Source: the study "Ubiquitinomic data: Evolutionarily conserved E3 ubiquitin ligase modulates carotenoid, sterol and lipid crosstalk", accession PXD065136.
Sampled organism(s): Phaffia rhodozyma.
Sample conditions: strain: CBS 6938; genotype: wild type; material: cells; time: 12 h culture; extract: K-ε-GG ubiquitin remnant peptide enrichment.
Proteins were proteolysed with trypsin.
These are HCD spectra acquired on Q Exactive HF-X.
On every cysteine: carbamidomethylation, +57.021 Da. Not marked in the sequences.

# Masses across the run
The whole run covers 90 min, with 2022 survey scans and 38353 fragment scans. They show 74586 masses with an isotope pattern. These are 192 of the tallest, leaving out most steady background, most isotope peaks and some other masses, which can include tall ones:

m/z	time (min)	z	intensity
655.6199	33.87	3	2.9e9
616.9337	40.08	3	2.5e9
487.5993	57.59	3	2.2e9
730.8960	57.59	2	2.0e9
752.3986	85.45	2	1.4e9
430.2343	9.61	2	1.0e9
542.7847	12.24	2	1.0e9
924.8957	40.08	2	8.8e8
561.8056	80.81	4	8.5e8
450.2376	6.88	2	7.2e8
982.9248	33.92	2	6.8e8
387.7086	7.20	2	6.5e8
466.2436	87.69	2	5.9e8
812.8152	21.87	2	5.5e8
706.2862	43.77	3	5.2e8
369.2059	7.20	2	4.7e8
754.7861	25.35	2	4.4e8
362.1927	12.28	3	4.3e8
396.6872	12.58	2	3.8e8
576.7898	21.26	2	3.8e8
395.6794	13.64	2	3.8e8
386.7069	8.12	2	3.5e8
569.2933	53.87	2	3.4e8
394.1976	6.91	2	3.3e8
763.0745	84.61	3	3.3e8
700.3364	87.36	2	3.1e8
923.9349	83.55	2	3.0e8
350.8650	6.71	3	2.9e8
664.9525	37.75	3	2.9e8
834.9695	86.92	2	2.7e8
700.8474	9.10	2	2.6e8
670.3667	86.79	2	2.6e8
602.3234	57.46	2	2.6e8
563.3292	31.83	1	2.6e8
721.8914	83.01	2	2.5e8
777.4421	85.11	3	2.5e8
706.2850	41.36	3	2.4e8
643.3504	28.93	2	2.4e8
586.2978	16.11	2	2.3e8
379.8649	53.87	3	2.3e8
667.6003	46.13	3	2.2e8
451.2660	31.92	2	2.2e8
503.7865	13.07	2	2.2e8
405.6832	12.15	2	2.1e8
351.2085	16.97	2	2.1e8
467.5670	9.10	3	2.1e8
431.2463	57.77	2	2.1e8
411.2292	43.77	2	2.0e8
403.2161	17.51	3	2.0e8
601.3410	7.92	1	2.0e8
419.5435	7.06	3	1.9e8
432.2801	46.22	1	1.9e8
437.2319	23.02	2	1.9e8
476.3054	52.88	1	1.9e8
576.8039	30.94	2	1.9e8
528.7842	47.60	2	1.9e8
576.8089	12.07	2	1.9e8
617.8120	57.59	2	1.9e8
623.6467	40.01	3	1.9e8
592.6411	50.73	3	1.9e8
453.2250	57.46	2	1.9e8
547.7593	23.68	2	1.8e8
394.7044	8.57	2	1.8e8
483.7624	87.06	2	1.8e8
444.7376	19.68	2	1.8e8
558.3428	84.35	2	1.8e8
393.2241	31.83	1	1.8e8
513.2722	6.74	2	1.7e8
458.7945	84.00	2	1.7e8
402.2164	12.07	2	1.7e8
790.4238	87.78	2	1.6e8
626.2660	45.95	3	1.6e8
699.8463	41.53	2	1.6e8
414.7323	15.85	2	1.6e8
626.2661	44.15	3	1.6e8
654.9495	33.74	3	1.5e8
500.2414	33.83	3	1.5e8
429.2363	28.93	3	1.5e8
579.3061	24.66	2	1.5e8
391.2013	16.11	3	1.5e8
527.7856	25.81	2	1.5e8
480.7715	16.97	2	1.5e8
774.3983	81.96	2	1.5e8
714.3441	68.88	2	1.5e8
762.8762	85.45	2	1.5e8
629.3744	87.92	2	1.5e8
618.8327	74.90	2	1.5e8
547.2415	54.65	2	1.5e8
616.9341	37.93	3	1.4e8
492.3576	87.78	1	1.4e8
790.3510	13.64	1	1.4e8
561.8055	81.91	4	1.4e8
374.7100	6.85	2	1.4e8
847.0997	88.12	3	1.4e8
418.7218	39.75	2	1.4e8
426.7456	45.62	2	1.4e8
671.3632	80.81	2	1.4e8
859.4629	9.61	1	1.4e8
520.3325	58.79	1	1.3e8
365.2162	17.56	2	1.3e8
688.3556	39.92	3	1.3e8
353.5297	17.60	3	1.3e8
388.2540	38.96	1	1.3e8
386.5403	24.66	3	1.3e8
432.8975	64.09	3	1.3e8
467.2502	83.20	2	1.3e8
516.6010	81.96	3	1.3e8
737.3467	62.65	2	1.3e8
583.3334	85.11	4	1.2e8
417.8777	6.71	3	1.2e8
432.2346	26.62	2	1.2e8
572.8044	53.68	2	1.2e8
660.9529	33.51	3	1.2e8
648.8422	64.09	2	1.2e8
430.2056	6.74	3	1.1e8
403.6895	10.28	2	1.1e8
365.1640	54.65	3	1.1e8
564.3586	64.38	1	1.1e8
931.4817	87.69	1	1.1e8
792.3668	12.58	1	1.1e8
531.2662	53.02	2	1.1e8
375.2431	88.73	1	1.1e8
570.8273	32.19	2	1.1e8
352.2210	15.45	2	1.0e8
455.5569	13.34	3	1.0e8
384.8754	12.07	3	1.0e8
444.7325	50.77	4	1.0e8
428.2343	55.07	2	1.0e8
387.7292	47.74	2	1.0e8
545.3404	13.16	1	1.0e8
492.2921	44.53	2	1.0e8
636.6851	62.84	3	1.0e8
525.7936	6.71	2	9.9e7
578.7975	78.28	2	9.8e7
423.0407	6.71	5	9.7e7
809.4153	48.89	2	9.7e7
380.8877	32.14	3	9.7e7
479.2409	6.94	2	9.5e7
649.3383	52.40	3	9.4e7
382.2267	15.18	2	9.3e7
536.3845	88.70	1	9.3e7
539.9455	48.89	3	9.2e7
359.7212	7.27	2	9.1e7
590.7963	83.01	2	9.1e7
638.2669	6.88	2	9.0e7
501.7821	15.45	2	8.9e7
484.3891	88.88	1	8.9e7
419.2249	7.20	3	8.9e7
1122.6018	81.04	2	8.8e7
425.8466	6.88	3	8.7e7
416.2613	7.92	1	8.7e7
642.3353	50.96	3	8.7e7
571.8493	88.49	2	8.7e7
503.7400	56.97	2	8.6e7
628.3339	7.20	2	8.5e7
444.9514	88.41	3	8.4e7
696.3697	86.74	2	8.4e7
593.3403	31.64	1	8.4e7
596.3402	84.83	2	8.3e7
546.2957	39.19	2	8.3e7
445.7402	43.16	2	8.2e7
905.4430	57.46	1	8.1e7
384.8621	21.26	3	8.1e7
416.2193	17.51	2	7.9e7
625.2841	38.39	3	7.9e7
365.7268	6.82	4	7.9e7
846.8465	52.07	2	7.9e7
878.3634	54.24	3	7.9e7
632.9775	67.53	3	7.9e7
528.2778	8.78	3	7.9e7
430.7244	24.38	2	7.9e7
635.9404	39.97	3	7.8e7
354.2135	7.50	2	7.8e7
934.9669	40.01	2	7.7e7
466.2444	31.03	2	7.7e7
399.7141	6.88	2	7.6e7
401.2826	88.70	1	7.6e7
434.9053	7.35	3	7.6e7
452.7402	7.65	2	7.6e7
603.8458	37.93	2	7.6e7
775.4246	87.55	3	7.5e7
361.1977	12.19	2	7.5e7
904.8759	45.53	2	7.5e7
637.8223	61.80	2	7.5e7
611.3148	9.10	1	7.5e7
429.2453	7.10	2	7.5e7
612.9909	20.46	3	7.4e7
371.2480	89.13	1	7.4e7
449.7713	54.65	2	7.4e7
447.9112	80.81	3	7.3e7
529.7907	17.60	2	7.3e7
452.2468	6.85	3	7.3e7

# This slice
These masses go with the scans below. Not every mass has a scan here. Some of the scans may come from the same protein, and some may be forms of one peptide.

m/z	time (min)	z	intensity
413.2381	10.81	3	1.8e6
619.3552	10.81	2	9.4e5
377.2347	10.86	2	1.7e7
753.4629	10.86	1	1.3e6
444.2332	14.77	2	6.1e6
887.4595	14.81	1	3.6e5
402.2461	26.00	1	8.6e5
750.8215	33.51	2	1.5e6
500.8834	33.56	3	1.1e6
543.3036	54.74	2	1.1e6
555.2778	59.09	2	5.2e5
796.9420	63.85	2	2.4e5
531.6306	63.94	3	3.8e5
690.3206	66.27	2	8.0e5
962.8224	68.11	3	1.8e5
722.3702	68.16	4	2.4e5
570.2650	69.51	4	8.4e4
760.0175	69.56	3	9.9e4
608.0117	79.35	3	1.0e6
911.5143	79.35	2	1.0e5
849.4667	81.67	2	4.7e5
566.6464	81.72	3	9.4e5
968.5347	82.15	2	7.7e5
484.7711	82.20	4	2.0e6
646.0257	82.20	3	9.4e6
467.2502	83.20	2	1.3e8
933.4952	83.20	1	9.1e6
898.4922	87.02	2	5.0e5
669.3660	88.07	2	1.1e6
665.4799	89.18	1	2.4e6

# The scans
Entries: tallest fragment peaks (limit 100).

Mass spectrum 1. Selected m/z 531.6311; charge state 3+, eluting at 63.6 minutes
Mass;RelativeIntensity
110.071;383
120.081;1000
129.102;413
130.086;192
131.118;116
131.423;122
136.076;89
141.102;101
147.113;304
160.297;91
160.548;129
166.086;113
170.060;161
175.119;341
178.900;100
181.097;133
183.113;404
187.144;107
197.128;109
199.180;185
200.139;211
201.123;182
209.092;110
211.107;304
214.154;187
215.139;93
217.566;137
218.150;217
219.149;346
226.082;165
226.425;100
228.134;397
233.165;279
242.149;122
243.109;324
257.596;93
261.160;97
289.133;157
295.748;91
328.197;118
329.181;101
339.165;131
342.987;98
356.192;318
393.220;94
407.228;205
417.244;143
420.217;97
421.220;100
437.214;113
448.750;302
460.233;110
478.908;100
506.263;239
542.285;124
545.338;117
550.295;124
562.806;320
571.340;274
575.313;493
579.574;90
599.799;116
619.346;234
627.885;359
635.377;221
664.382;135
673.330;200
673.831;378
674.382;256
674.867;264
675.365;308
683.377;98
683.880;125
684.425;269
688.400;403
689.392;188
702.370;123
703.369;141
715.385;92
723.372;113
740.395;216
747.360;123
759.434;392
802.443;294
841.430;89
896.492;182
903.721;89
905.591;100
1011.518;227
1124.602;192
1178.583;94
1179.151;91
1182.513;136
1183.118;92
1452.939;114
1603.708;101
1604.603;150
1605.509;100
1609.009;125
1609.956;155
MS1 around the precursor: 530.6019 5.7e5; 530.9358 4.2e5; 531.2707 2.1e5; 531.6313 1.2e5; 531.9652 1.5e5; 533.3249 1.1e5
Likeliest peptide: LNQIIDHALGTAQAK (firm)
Source protein: Fatty acid synthase subunit alpha (A0A0F7SEZ3, Phaffia rhodozyma)
Marked peaks:
y6 575.313
y1-H2O 129.102
y7 688.400
b2 228.134
y8 759.434
immonium H 110.071
y11++ 562.806
b3 356.192
y13-NH3++ 13C 675.365
y1 147.113
b2-NH3 211.107
y9++ 448.750
y13-NH3++ 674.867
y10++ 506.263
y12++ 619.346
y10 1011.518
y2 218.150
y14++ 740.395
a2 200.139
y1-NH3 130.086
y11 1124.602
y2-NH3 201.123
y9 896.492
y4 417.244
b3-NH3 339.165
y13++ 13C 683.880
int ALG 242.149
a3 328.197
int IDHA 437.214
y3-NH3 329.181
y13++ 683.377

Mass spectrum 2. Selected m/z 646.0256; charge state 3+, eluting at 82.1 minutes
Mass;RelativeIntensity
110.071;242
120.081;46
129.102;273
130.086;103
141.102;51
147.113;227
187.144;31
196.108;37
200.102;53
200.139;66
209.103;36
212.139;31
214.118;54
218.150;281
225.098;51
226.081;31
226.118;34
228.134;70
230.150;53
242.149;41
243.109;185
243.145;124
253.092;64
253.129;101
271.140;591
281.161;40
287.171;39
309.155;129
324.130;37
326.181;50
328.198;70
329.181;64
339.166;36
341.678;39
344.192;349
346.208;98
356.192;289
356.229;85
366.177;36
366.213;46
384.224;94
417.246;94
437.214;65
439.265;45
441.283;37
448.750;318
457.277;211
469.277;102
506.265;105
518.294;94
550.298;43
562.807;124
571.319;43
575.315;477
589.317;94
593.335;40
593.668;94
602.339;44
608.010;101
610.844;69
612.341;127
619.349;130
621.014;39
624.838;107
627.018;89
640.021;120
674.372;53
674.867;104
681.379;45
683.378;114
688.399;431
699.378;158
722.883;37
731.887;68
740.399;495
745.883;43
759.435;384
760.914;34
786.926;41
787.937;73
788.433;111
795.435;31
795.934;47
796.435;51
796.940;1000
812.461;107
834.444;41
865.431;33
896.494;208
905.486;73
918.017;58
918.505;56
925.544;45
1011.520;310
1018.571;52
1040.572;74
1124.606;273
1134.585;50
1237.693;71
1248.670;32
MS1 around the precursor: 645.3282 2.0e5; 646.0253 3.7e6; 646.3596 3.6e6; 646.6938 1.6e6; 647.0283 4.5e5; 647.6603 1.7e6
Against scan 1, the neutral mass is about 343.18 Da heavier. Recurring here: that scan's y9++, y10, y10++, y11, y11++, y12++, y13++ and y14++. Shifted by that mass: scan 1's b2 to 571.319 (b4 here), b3 to 699.378 (b5 here).
Likeliest peptide: TK[+114.0429]LNQIIDHALGTAQAK (firm)
Source protein: Fatty acid synthase subunit alpha (A0A0F7SEZ3, Phaffia rhodozyma)
Marked peaks:
y15++ 796.940
int AQA 271.140
y14++ 740.399
y6 575.315
y7 688.399
y8 759.435
b2 344.192
y9++ 448.750
y10 1011.520
int LNQ 356.192
y2 218.150
y11 1124.606
y1-H2O 129.102
immonium H 110.071
y1 147.113
b3 457.277
y9 896.494
int NQ 243.109
b5 699.378
y12++ 619.349
y16+++ 612.341
y11++ 562.807
parent-H2O+++ 640.021
y13++ 683.378
y15-NH3++ 788.433
b10++ 624.838
b6 812.461
y10++ 506.265
y13-NH3++ 674.867
y1-NH3 130.086
int LNQI 469.277
y3 346.208
y5 518.294
b9++ 589.317
y4 417.246
int K[+114.0429]L 356.229
b8 1040.572
y15-H2O++ 787.937
y12 1237.693
int LN 228.134
y3-H2O 328.198
y14-NH3++ 731.887
y2-H2O 200.139
int IDHA 437.214
y3-NH3 329.181
int DH 253.092
y16++ 918.017
int AQ 200.102
y13-H2O++ 674.372
int DH-CO 225.098
b14++ 13C 796.435
b2-H2O 326.181
b14++ 795.934
b11++ 681.379
b7 925.544
b3-H2O 439.265
b4 571.319
b14-H2O++ 786.926
int QI 242.149
b5-NH3++ 341.678
int DHA 324.130
int IDH 366.177
int HA 209.103
b10 1248.670
b6-NH3 795.435

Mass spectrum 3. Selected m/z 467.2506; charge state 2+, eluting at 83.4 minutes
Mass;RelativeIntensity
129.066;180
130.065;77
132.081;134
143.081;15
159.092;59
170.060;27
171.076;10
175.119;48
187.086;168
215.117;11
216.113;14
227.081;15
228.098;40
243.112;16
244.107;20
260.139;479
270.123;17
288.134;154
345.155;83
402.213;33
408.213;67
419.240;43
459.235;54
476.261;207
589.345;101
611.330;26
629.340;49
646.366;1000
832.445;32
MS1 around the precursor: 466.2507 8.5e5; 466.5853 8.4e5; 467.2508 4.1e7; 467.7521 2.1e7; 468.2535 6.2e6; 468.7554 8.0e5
Likeliest peptide: TWGLGPFR (firm)
Source protein: Fatty acid synthase subunit alpha (A0A0F7SEZ3, Phaffia rhodozyma)
Marked peaks:
y6 646.366
a2 260.139
y4 476.261
b2 288.134
y5 589.345
b3 345.155
y7-NH3++ 408.213
immonium W 159.092
y4-NH3 459.235
y6-NH3 629.340
y1 175.119
y3 419.240
y3-NH3 402.213
y7 832.445
int WG 244.107
b2-H2O 270.123
int WG-CO 216.113

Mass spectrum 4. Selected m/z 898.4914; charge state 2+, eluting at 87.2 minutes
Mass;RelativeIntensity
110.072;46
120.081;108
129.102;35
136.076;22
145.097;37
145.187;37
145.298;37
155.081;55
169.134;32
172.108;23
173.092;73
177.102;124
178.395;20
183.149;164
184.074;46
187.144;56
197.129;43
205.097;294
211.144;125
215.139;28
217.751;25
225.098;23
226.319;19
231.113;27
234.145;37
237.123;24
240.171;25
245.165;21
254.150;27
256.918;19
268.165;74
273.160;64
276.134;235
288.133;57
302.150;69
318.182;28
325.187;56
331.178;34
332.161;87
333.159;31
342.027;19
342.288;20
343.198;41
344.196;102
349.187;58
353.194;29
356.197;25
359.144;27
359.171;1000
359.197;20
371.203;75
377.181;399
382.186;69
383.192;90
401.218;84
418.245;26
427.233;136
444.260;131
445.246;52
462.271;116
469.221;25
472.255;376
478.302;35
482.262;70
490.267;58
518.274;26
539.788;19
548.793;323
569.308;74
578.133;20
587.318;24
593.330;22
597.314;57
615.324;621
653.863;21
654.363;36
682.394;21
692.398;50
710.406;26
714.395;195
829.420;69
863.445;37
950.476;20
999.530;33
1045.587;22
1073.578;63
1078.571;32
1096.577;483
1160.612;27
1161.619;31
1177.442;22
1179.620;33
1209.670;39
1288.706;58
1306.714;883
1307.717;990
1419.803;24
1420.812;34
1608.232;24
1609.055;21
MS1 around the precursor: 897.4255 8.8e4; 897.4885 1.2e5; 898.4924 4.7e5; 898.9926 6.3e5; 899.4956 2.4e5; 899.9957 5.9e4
Likeliest peptide: GFATIPLPGIDVPFHSK (firm)
Source protein: Fatty acid synthase subunit alpha (A0A0F7SEZ3, Phaffia rhodozyma)
Marked peaks:
b4-H2O 359.171
y12 13C 1307.717
y12 1306.714
y5 615.324
y10 1096.577
b4 377.181
b5-H2O 472.255
y10++ 548.793
b2 205.097
b3 276.134
y6 714.395
int IP-CO 183.149
int IP 211.144
a2 177.102
a5 462.271
immonium F 120.081
int VPF 344.196
int PGID 383.192
y3 371.203
b6-H2O 569.308
int LPG 268.165
int AT 173.092
int PGIDV 482.262
y7 829.420
int PFH 382.186
b5 490.267
a4 349.187
y12-H2O 1288.706
y5-H2O 597.314
int TI-CO 187.144
int PG 155.081
immonium H 110.072
int VP 197.129
y11 1209.670
y2 234.145
int AT-CO 145.097
int PLPGI 478.302
y1-H2O 129.102
y13 13C 1420.812
y9 999.530
int VP-CO 169.134
y10-H2O 1078.571
y3-H2O 353.194
int TI 215.139
y4 518.274
y13++ 710.406
int PFHS 469.221
y13 1419.803
b6 587.318
int HS 225.098
int PLPGID 593.330
y12++ 653.863
b7-H2O 682.394
y10-H2O++ 539.788

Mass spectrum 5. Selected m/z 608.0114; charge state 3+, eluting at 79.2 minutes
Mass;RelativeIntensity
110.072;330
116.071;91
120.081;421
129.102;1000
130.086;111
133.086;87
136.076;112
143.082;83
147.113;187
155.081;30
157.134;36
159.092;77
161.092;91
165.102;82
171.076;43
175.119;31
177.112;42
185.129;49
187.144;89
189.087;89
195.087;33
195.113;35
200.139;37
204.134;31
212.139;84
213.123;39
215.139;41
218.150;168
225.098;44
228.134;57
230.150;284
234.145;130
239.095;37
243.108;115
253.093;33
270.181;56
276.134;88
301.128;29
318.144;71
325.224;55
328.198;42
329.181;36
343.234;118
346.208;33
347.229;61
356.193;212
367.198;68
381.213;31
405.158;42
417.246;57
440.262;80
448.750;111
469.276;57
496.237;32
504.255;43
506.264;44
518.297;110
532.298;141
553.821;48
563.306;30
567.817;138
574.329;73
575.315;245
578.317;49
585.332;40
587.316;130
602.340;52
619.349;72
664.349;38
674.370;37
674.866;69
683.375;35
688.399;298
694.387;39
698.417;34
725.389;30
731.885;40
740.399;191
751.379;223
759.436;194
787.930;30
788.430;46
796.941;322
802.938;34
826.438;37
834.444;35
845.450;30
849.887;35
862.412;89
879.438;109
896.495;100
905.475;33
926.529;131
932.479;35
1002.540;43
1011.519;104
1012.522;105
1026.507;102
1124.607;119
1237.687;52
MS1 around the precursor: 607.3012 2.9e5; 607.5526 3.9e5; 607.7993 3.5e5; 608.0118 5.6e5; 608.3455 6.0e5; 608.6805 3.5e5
Against scan 2, the neutral mass is about 114.04 Da lighter. The peaks in common include scan 2's y10, y10++, y11, y12, y12++, y13++, y14++ and y15++. Moved by the same mass: that scan's b2 to 230.150, b3 to 343.234, b5 to 585.332, b6 to 698.417, b8 to 926.529.
Likeliest peptide: TKLNQIIDHALGTAQAK (firm)
Source protein: Fatty acid synthase subunit alpha (A0A0F7SEZ3, Phaffia rhodozyma)
Marked peaks:
y1-H2O 129.102
immonium H 110.072
y15++ 796.941
y7 688.399
b2 230.150
y6 575.315
int LNQ 356.193
y8 759.436
y14++ 740.399
y1 147.113
y2 218.150
b9++ 532.298
b10++ 567.817
b8 926.529
y11 1124.607
b3 343.234
int NQ 243.108
y9++ 448.750
y1-NH3 130.086
y5 518.297
y10 13C 1012.522
y10 1011.519
y9 896.495
b2-H2O 212.139
y16+++ 574.329
y12++ 619.349
y13-NH3++ 674.866
int LNQI 469.276
y4 417.246
int LN 228.134
b3-H2O 325.224
y12 1237.687
parent-NH3+++ 602.340
int AL 185.129
y15-NH3++ 788.430
int DH-CO 225.098
y10++ 506.264
y3-H2O 328.198
y14-NH3++ 731.885
b5 585.332
b2-NH3 213.123
b13-H2O++ 694.387
y13-H2O++ 674.370
y2-H2O 200.139
int AL-CO 157.134
y3-NH3 329.181
y13++ 683.375
b6 698.417
b15++ 802.938
y3 346.208
int DH 253.093
y15-H2O++ 787.930

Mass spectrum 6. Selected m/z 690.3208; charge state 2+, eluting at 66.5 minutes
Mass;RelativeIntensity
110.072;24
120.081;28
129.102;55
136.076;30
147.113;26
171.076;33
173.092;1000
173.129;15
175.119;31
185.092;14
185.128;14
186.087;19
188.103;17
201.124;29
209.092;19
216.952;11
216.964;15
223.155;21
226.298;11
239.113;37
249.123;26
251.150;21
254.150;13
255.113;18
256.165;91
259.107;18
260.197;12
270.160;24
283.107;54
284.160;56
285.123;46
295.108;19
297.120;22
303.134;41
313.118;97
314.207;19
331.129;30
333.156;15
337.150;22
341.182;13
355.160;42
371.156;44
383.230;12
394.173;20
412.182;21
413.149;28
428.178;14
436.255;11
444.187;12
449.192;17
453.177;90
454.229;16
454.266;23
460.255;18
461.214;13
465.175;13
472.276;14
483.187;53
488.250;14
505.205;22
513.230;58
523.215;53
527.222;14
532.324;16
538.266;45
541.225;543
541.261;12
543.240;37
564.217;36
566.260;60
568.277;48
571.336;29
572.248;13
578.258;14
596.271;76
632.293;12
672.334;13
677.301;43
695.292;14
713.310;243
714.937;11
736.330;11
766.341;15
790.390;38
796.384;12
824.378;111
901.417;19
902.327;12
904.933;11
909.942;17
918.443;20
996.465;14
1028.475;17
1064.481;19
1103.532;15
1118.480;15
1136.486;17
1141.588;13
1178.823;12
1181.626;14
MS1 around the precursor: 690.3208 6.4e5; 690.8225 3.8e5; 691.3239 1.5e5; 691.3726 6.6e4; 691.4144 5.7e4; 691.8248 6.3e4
Likeliest peptide: EFGQQLLDNCR (good)
Source protein: Fatty acid synthase subunit alpha (A0A0F7SEZ3, Phaffia rhodozyma)
Marked peaks:
y5 677.301
y6 790.390
y4 564.217
y1 175.119
immonium F 120.081
a2 249.123
y7 918.443
y7-NH3 901.417
b2-H2O 259.107
b9-NH3 1028.475
y3 449.192
y9 1103.532
b5-H2O 572.248
b4-H2O 444.187

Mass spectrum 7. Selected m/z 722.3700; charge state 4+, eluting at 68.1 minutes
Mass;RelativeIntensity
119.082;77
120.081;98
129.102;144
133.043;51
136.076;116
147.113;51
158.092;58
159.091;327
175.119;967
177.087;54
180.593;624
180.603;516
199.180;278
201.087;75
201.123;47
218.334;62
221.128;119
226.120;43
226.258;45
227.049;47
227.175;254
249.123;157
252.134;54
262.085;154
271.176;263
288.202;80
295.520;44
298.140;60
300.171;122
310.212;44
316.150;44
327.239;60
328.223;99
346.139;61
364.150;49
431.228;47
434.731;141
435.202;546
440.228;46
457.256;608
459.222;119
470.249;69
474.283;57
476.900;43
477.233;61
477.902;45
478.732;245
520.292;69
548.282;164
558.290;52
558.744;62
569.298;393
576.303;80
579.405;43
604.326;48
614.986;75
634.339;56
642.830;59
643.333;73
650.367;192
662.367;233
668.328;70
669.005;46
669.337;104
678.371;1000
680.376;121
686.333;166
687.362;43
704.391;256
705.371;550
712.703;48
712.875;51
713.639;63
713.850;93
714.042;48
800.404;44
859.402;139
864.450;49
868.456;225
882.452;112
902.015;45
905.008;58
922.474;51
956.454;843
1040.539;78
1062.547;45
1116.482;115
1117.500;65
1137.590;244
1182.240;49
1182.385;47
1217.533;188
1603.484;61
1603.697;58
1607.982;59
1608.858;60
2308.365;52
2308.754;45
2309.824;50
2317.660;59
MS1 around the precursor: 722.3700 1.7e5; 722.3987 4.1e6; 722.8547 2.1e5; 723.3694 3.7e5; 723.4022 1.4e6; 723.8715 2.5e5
Likeliest peptide: EALKEDPVYK[+114.0429]DVTFPTAPHTEVSAK (good)
Source protein: Fatty acid synthase subunit alpha (A0A0F7SEZ3, Phaffia rhodozyma)
Marked peaks:
y11++ 569.298
y11 1137.590
y8 868.456
b6 686.333
y1-H2O 129.102
y8++ 434.731
immonium Y 136.076
b8 882.452
y17+++ 13C 669.337
immonium F 120.081
y10 1040.539
b2 201.087
y12++ 13C 643.333
b6-H2O 668.328
y9++ 470.249
y12++ 642.830
y6 634.339
y1 147.113
b8-H2O 864.450
y2-NH3 201.123
y17+++ 669.005
y15++ 800.404
Likely co-fragmented peptide: ILTCPPTYGMYK, 2+, precursor 722.36. Ions: b2 227.175, b3 328.223, y7 859.402, y8 956.454, y9 1116.482, y10 1217.533

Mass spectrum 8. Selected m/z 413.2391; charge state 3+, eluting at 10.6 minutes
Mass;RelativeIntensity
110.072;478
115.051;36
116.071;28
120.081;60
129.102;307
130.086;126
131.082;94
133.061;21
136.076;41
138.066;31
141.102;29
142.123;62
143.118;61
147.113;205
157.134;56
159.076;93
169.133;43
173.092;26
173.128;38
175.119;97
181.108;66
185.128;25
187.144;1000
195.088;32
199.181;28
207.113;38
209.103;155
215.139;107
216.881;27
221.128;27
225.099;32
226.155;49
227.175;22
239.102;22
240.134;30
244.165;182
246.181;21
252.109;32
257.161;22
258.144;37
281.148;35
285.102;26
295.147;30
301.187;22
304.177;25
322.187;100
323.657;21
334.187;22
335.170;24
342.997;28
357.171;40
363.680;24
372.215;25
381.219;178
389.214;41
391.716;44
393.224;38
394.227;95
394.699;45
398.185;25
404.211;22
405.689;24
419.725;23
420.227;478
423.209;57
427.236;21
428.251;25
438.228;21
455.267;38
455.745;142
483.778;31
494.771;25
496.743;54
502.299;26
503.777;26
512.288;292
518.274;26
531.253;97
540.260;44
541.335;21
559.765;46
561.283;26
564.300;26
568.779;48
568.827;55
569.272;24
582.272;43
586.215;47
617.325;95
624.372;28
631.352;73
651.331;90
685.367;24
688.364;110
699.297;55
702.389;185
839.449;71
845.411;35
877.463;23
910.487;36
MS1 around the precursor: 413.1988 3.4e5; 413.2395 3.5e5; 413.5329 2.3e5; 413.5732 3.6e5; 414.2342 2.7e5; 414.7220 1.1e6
Likeliest peptide: TILAHAK[+114.0429]NQK (firm)
Source protein: Fatty acid synthase subunit alpha (A0A0F7SEZ3, Phaffia rhodozyma)
Marked peaks:
a2 187.144
immonium H 110.072
y6++ 420.227
y1-H2O 129.102
y8++ 512.288
y1 147.113
y5 702.389
int AH 209.103
y7++ 455.745
y1-NH3 130.086
b2 215.139
int LAH 322.187
y4 631.352
y6 839.449
int AH-CO 181.108
int LA-CO 157.134
y9++ 568.827
y3 389.214
int LAHA 393.224
y2-NH3 258.144
y7 910.487
int IL-CO 199.181
y8-NH3++ 503.777
int LA 185.128
y5-NH3 685.367
int IL 227.175
y2-H2O 257.161

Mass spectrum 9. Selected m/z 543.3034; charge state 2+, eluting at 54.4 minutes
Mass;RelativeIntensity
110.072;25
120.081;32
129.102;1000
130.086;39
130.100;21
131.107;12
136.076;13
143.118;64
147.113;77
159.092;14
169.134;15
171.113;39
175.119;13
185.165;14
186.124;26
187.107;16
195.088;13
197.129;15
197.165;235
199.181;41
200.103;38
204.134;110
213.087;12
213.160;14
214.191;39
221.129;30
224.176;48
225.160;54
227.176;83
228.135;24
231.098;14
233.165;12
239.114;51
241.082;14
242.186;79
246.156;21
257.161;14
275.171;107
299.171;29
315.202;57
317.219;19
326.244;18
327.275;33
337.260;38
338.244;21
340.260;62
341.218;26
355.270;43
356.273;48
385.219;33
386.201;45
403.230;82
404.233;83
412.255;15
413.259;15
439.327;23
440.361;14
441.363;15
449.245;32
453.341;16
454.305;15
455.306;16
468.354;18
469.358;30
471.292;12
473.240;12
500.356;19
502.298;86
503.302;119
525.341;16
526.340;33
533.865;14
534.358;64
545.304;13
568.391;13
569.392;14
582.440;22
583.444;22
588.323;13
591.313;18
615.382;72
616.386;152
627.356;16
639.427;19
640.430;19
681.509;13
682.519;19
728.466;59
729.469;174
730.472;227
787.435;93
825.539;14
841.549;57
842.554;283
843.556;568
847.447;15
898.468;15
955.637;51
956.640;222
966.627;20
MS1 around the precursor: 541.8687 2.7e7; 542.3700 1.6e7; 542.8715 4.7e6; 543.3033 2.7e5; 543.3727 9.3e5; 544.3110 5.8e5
Likeliest peptide: GIQPVFEPAK (tentative)
Source protein: Fatty acid synthase subunit alpha (A0A0F7SEZ3, Phaffia rhodozyma), if the peptide is right
Marked peaks:
y1-H2O 129.102
y7 787.435
y1 147.113
a2 143.118
y3 315.202
y1-NH3 130.086
b2 171.113
y7-H2O++ 385.219
immonium F 120.081
y8-H2O++ 449.245
b3 299.171
y5 591.313
y8-NH3 898.468
Likely co-fragmented peptide: KIILLVQAGK, 2+, precursor 541.87. Ions: y2 204.134, b2 242.186, y3 275.171, b3 355.270, y4 403.230, b4 468.354, y5 502.298, y6 615.382, y7 728.466, y8 841.549

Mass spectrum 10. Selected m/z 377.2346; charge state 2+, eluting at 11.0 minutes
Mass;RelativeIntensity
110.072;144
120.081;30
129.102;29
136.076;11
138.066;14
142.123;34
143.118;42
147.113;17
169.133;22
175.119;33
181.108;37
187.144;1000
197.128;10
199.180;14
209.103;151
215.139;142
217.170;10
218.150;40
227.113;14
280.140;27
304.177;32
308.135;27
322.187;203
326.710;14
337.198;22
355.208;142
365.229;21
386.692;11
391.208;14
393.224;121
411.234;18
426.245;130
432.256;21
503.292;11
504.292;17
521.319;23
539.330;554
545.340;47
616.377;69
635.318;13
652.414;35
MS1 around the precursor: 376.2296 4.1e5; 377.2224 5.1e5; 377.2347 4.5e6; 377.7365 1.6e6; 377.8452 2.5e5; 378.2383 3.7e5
Compared with scan 8, this peptide measures about 484.24 Da lighter. Recurring here: that scan's b2 and y1. Shifted by that mass, divided by the ion's charge: that scan's y5 to 218.150 (y2 here), y6 to 355.208 (y3 here), y7 to 426.245 (y4 here), y9++ to 326.710 (y6++ here).
Likeliest peptide: TILAHAK (firm)
Source protein: Fatty acid synthase subunit alpha (A0A0F7SEZ3, Phaffia rhodozyma)
Marked peaks:
a2 187.144
y5 539.330
int LAH 322.187
int AH 209.103
immonium H 110.072
y3 355.208
b2 215.139
y4 426.245
int LAHA 393.224
y2 218.150
int AH-CO 181.108
y6 652.414
y1-H2O 129.102
int AHA 280.140
y3-H2O 337.198
y1 147.113
y6++ 326.710
b2-H2O 197.128

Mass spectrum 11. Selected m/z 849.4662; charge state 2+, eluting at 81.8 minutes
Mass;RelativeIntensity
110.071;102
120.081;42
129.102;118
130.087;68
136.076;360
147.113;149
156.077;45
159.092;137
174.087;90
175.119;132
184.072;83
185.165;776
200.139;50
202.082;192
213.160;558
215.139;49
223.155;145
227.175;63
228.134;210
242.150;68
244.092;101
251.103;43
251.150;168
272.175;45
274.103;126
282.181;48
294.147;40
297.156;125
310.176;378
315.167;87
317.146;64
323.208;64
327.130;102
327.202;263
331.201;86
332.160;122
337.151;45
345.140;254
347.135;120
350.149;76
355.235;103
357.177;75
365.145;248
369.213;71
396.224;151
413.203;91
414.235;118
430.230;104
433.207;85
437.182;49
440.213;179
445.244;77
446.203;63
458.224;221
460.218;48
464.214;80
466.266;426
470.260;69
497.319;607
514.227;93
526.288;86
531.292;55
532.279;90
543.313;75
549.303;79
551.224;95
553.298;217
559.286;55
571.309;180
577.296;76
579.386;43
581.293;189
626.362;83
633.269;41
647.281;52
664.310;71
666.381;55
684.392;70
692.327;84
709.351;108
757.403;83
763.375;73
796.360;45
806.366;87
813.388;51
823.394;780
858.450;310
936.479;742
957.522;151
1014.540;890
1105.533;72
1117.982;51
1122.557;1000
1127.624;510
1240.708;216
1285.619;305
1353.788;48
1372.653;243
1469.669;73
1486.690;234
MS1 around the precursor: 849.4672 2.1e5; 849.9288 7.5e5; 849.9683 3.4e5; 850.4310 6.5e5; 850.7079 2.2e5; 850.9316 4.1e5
Likeliest peptide: TDGALLLGVTMEPPKR (firm)
Source protein: Fatty acid synthase subunit alpha (A0A0F7SEZ3, Phaffia rhodozyma)
Marked peaks:
y9 1014.540
y4 497.319
y10 1127.624
y7 858.450
b4 345.140
b5 458.224
b6-H2O 553.298
y11 1240.708
b6 571.309
b5-H2O 440.213
y8 957.522
y1 175.119
b3 274.103
a5 430.230
int GALL 355.235
b4-H2O 327.130
int DGA 244.092
y5 626.362
y6 757.403
int DGAL 357.177
a6 543.313
b7 684.392
y8-H2O++ 470.260
int GAL 242.150
int PPK 323.208
a4 317.146
b7-H2O 666.381
y12 1353.788

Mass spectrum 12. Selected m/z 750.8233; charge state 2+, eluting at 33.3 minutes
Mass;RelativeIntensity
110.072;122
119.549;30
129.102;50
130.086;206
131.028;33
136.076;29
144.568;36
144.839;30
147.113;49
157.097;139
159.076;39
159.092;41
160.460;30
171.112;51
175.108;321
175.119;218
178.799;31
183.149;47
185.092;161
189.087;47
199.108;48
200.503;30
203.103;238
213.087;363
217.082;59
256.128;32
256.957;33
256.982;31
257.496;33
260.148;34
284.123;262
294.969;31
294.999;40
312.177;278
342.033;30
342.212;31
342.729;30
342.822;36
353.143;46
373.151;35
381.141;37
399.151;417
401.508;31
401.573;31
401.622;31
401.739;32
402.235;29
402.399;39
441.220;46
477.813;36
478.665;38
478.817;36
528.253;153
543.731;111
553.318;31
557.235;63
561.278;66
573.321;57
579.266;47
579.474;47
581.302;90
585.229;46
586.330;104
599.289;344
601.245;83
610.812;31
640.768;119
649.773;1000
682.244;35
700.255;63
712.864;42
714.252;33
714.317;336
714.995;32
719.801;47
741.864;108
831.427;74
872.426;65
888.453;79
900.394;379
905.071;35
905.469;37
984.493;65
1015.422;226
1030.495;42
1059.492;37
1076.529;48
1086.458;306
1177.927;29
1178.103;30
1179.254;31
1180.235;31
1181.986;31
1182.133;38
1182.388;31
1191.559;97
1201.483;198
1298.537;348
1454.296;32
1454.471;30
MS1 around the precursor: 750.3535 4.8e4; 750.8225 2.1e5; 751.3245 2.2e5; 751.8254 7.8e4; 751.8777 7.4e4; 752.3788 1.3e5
Likeliest peptide: TTPDADWDASEHR (firm)
Source protein: Fatty acid synthase subunit alpha (A0A0F7SEZ3, Phaffia rhodozyma)
Marked peaks:
y11++ 649.773
int PDAD 399.151
y7 900.394
int PD 213.087
y11 1298.537
y5 599.289
y6 714.317
a2 175.108
y9 1086.458
y2 312.177
int PDA 284.123
b2 203.103
y8 1015.422
y1 175.119
y10 1201.483
b2-H2O 185.092
y4 528.253
immonium H 110.072
y11-H2O++ 640.768
y9++ 543.731
b6 601.245
int PDADWD 700.255
int SE 217.082
int TP-CO 171.112
int TP 199.108
int SE-CO 189.087
y3 441.220
int PDADW 585.229
immonium W 159.092
int AS 159.076
int ADW 373.151

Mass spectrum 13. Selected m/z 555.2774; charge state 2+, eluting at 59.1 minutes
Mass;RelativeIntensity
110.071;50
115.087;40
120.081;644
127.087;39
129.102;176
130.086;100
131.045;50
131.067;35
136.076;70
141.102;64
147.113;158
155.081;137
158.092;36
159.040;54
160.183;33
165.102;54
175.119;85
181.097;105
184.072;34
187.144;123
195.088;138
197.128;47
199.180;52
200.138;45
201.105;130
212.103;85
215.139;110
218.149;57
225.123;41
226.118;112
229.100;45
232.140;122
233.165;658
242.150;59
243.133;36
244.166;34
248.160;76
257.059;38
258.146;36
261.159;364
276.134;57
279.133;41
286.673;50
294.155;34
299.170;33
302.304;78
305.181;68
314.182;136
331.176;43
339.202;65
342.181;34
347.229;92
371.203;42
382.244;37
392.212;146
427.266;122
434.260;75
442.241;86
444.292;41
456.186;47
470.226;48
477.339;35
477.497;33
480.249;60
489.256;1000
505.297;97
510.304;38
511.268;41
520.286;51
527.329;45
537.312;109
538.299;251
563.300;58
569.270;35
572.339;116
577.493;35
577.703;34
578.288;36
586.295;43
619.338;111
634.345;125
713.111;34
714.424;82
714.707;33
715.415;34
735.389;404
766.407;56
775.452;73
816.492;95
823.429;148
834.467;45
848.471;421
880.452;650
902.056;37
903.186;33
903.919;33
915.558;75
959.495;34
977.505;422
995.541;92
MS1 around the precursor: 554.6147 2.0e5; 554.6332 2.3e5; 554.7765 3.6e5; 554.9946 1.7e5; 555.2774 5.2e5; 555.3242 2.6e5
Likeliest peptide: MPGGFNLSSAK isolated at M+1 (firm)
Source protein: Fatty acid synthase subunit alpha (A0A0F7SEZ3, Phaffia rhodozyma)
Marked peaks:
y10++ 489.256
y9 880.452
immonium F 120.081
y10 977.505
y1-H2O 129.102
y1 147.113
y8 823.429
y4 392.212
a2 201.105
y6 619.338
y1-NH3 130.086
y5 505.297
int PGG 212.103
y3 305.181
y10-H2O++ 480.249
y2 218.149
y7 766.407
b2 229.100
y2-H2O 200.138
int PGGFNL 586.295
y10-H2O 959.495

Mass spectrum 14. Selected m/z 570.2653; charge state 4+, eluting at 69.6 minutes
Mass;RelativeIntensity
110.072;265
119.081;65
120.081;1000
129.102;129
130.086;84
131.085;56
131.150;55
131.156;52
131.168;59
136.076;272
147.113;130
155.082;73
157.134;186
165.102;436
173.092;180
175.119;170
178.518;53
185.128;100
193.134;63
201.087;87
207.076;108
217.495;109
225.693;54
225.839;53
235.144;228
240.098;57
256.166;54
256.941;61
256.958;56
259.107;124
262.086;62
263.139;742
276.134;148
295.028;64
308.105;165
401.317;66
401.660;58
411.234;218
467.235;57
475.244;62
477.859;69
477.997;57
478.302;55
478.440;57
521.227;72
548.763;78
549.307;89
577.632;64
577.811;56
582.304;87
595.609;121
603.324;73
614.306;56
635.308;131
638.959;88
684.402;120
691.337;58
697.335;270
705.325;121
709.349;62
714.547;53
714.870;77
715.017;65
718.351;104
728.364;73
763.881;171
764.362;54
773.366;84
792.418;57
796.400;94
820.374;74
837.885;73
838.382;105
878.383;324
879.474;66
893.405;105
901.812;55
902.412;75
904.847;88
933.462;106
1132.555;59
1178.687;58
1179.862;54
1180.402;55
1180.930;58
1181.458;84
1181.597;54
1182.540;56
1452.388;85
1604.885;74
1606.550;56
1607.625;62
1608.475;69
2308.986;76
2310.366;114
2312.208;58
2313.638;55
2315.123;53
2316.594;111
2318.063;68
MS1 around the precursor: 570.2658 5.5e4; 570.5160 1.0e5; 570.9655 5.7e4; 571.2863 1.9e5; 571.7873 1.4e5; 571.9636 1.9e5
Likeliest peptide: FQAEQEEFHAQHVDLYMR (firm)
Source protein: Fatty acid synthase subunit alpha (A0A0F7SEZ3, Phaffia rhodozyma)
Marked peaks:
immonium F 120.081
immonium Y 136.076
y5 697.335
immonium H 110.072
y1 175.119
b2 276.134
y10++ 635.308
b2-NH3 259.107
y7 933.462
y13++ 13C 838.382
y14-NH3++ 893.405
y6 796.400
y4 582.304
y12++ 773.366
y13++ 837.885
y9 1132.555
y7++ 467.235
y12-H2O++ 764.362

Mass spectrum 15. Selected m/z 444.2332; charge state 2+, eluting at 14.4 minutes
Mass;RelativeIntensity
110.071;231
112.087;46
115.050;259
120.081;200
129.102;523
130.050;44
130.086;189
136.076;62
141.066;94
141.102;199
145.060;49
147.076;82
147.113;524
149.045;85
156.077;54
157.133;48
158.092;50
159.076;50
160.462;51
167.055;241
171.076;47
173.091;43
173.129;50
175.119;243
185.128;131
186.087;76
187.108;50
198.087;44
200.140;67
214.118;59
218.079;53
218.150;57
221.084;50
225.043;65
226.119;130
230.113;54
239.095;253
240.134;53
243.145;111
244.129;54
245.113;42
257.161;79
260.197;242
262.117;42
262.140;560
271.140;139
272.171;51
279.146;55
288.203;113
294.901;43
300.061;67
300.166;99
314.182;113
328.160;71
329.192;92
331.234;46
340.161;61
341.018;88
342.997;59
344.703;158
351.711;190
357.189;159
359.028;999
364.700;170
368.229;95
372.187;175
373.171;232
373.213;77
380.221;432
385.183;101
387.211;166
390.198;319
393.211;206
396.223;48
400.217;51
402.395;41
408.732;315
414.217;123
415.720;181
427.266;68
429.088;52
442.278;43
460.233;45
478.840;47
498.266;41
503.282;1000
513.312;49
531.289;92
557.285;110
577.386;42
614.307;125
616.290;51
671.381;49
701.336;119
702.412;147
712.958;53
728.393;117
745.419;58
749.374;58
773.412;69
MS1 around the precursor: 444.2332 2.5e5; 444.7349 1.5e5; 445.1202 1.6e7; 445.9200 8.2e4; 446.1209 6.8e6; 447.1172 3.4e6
Likeliest peptide: NAQALQDK (firm)
Source protein: Fatty acid synthase subunit alpha (A0A0F7SEZ3, Phaffia rhodozyma)
Marked peaks:
y4 503.282
y2 262.140
y1 147.113
y1-H2O 129.102
y3 390.198
y3-NH3 373.171
y1-NH3 130.086
y3-H2O 372.187
y7++ 387.211
a4 357.189
int AQA 271.140
b4 385.183
b2 186.087
y7 773.412
y2-H2O 244.129
a2 158.092
y2-NH3 245.113
b5 498.266

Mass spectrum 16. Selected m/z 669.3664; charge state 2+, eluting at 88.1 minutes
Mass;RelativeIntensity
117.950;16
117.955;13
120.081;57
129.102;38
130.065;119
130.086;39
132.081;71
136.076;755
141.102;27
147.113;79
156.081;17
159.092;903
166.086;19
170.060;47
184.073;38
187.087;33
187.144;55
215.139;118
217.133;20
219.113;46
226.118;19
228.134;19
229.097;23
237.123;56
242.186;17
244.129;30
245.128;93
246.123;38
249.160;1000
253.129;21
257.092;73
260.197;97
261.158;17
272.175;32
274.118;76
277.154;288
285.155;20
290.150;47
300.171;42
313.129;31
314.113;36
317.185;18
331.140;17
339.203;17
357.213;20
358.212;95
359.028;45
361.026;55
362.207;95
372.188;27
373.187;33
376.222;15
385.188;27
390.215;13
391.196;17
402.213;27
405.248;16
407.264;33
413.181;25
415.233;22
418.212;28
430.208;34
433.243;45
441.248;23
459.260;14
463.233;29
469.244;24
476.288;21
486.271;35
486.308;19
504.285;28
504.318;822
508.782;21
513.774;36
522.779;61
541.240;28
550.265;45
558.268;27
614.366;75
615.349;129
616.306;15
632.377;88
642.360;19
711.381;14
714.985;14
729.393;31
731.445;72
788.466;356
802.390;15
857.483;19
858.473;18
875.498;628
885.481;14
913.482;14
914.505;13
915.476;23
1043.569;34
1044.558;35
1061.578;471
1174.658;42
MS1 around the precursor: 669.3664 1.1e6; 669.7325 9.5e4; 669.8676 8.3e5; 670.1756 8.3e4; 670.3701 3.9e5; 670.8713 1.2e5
Likeliest peptide: YLWSGVQPFLK (firm)
Source protein: Fatty acid synthase subunit alpha (A0A0F7SEZ3, Phaffia rhodozyma)
Marked peaks:
a2 249.160
immonium W 159.092
y4 504.318
immonium Y 136.076
y8 875.498
y9 1061.578
y7 788.466
b2 277.154
y5-NH3 615.349
y2 260.197
int PFL 358.212
int PF 245.128
y5 632.377
y1 147.113
int WS 274.118
y6 731.445
y9-NH3++ 522.779
immonium F 120.081
b4 550.265
y10 1174.658
int LW 300.171
y1-NH3 130.086
y1-H2O 129.102
int WS-CO 246.123
y9-NH3 1044.558
int QPFL 486.271
y9-H2O 1043.569
int WSGV 430.208
int QPF 373.187
y3 407.264
int LW-CO 272.175
int WSG-H2O 313.129
int SGV 244.129
b3 463.233
int SGVQ 372.188
int GVQ 285.155
int PF-CO 217.133
y4-H2O 486.308
y8-H2O 857.483
int VQ 228.134
int QP 226.118
y8-NH3 858.473
int WSG 331.140
int FL 261.158
y2-H2O 242.186

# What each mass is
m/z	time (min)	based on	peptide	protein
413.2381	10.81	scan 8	TILAHAK[+114.0429]NQK	Fatty acid synthase subunit alpha (A0A0F7SEZ3)
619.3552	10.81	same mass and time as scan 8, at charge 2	TILAHAK[+114.0429]NQK	Fatty acid synthase subunit alpha (A0A0F7SEZ3)
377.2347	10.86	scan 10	TILAHAK	Fatty acid synthase subunit alpha (A0A0F7SEZ3)
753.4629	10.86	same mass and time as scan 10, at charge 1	TILAHAK	Fatty acid synthase subunit alpha (A0A0F7SEZ3)
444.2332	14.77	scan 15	NAQALQDK	Fatty acid synthase subunit alpha (A0A0F7SEZ3)
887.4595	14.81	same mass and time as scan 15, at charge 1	NAQALQDK	Fatty acid synthase subunit alpha (A0A0F7SEZ3)
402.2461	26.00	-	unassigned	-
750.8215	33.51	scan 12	TTPDADWDASEHR	Fatty acid synthase subunit alpha (A0A0F7SEZ3)
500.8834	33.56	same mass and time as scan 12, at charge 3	TTPDADWDASEHR	Fatty acid synthase subunit alpha (A0A0F7SEZ3)
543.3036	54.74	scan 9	GIQPVFEPAK (only a guess)	Fatty acid synthase subunit alpha (A0A0F7SEZ3), if the peptide is right
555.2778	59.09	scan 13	MPGGFNLSSAK isolated at M+1	Fatty acid synthase subunit alpha (A0A0F7SEZ3)
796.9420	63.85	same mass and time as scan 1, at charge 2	LNQIIDHALGTAQAK	Fatty acid synthase subunit alpha (A0A0F7SEZ3)
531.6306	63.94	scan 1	LNQIIDHALGTAQAK	Fatty acid synthase subunit alpha (A0A0F7SEZ3)
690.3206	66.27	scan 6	EFGQQLLDNCR	Fatty acid synthase subunit alpha (A0A0F7SEZ3)
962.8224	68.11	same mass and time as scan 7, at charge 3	EALKEDPVYK[+114.0429]DVTFPTAPHTEVSAK	Fatty acid synthase subunit alpha (A0A0F7SEZ3)
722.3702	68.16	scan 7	EALKEDPVYK[+114.0429]DVTFPTAPHTEVSAK	Fatty acid synthase subunit alpha (A0A0F7SEZ3)
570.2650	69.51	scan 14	FQAEQEEFHAQHVDLYMR	Fatty acid synthase subunit alpha (A0A0F7SEZ3)
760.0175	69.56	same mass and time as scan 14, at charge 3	FQAEQEEFHAQHVDLYMR	Fatty acid synthase subunit alpha (A0A0F7SEZ3)
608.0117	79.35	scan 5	TKLNQIIDHALGTAQAK	Fatty acid synthase subunit alpha (A0A0F7SEZ3)
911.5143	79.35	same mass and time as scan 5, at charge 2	TKLNQIIDHALGTAQAK	Fatty acid synthase subunit alpha (A0A0F7SEZ3)
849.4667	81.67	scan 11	TDGALLLGVTMEPPKR	Fatty acid synthase subunit alpha (A0A0F7SEZ3)
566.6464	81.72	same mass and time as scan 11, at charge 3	TDGALLLGVTMEPPKR	Fatty acid synthase subunit alpha (A0A0F7SEZ3)
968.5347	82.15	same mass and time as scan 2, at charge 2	TK[+114.0429]LNQIIDHALGTAQAK	Fatty acid synthase subunit alpha (A0A0F7SEZ3)
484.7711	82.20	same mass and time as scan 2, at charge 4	TK[+114.0429]LNQIIDHALGTAQAK	Fatty acid synthase subunit alpha (A0A0F7SEZ3)
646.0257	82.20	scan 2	TK[+114.0429]LNQIIDHALGTAQAK	Fatty acid synthase subunit alpha (A0A0F7SEZ3)
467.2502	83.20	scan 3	TWGLGPFR	Fatty acid synthase subunit alpha (A0A0F7SEZ3)
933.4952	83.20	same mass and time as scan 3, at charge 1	TWGLGPFR	Fatty acid synthase subunit alpha (A0A0F7SEZ3)
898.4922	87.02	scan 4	GFATIPLPGIDVPFHSK	Fatty acid synthase subunit alpha (A0A0F7SEZ3)
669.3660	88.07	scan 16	YLWSGVQPFLK	Fatty acid synthase subunit alpha (A0A0F7SEZ3)
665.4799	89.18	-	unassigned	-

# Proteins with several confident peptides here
- Scans 1, 2, 3, 4, 5, 6, 7, 8, 10, 11, 12, 13, 14, 15 and 16: 14 peptides of Fatty acid synthase subunit alpha (A0A0F7SEZ3, Phaffia rhodozyma). These scans cover residues 79-95, 107-134, 188-200, 271-280, 431-441, 447-470, 523-540, 559-566 and 663-698 of its 2039 residues. Scan 9 may belong here too.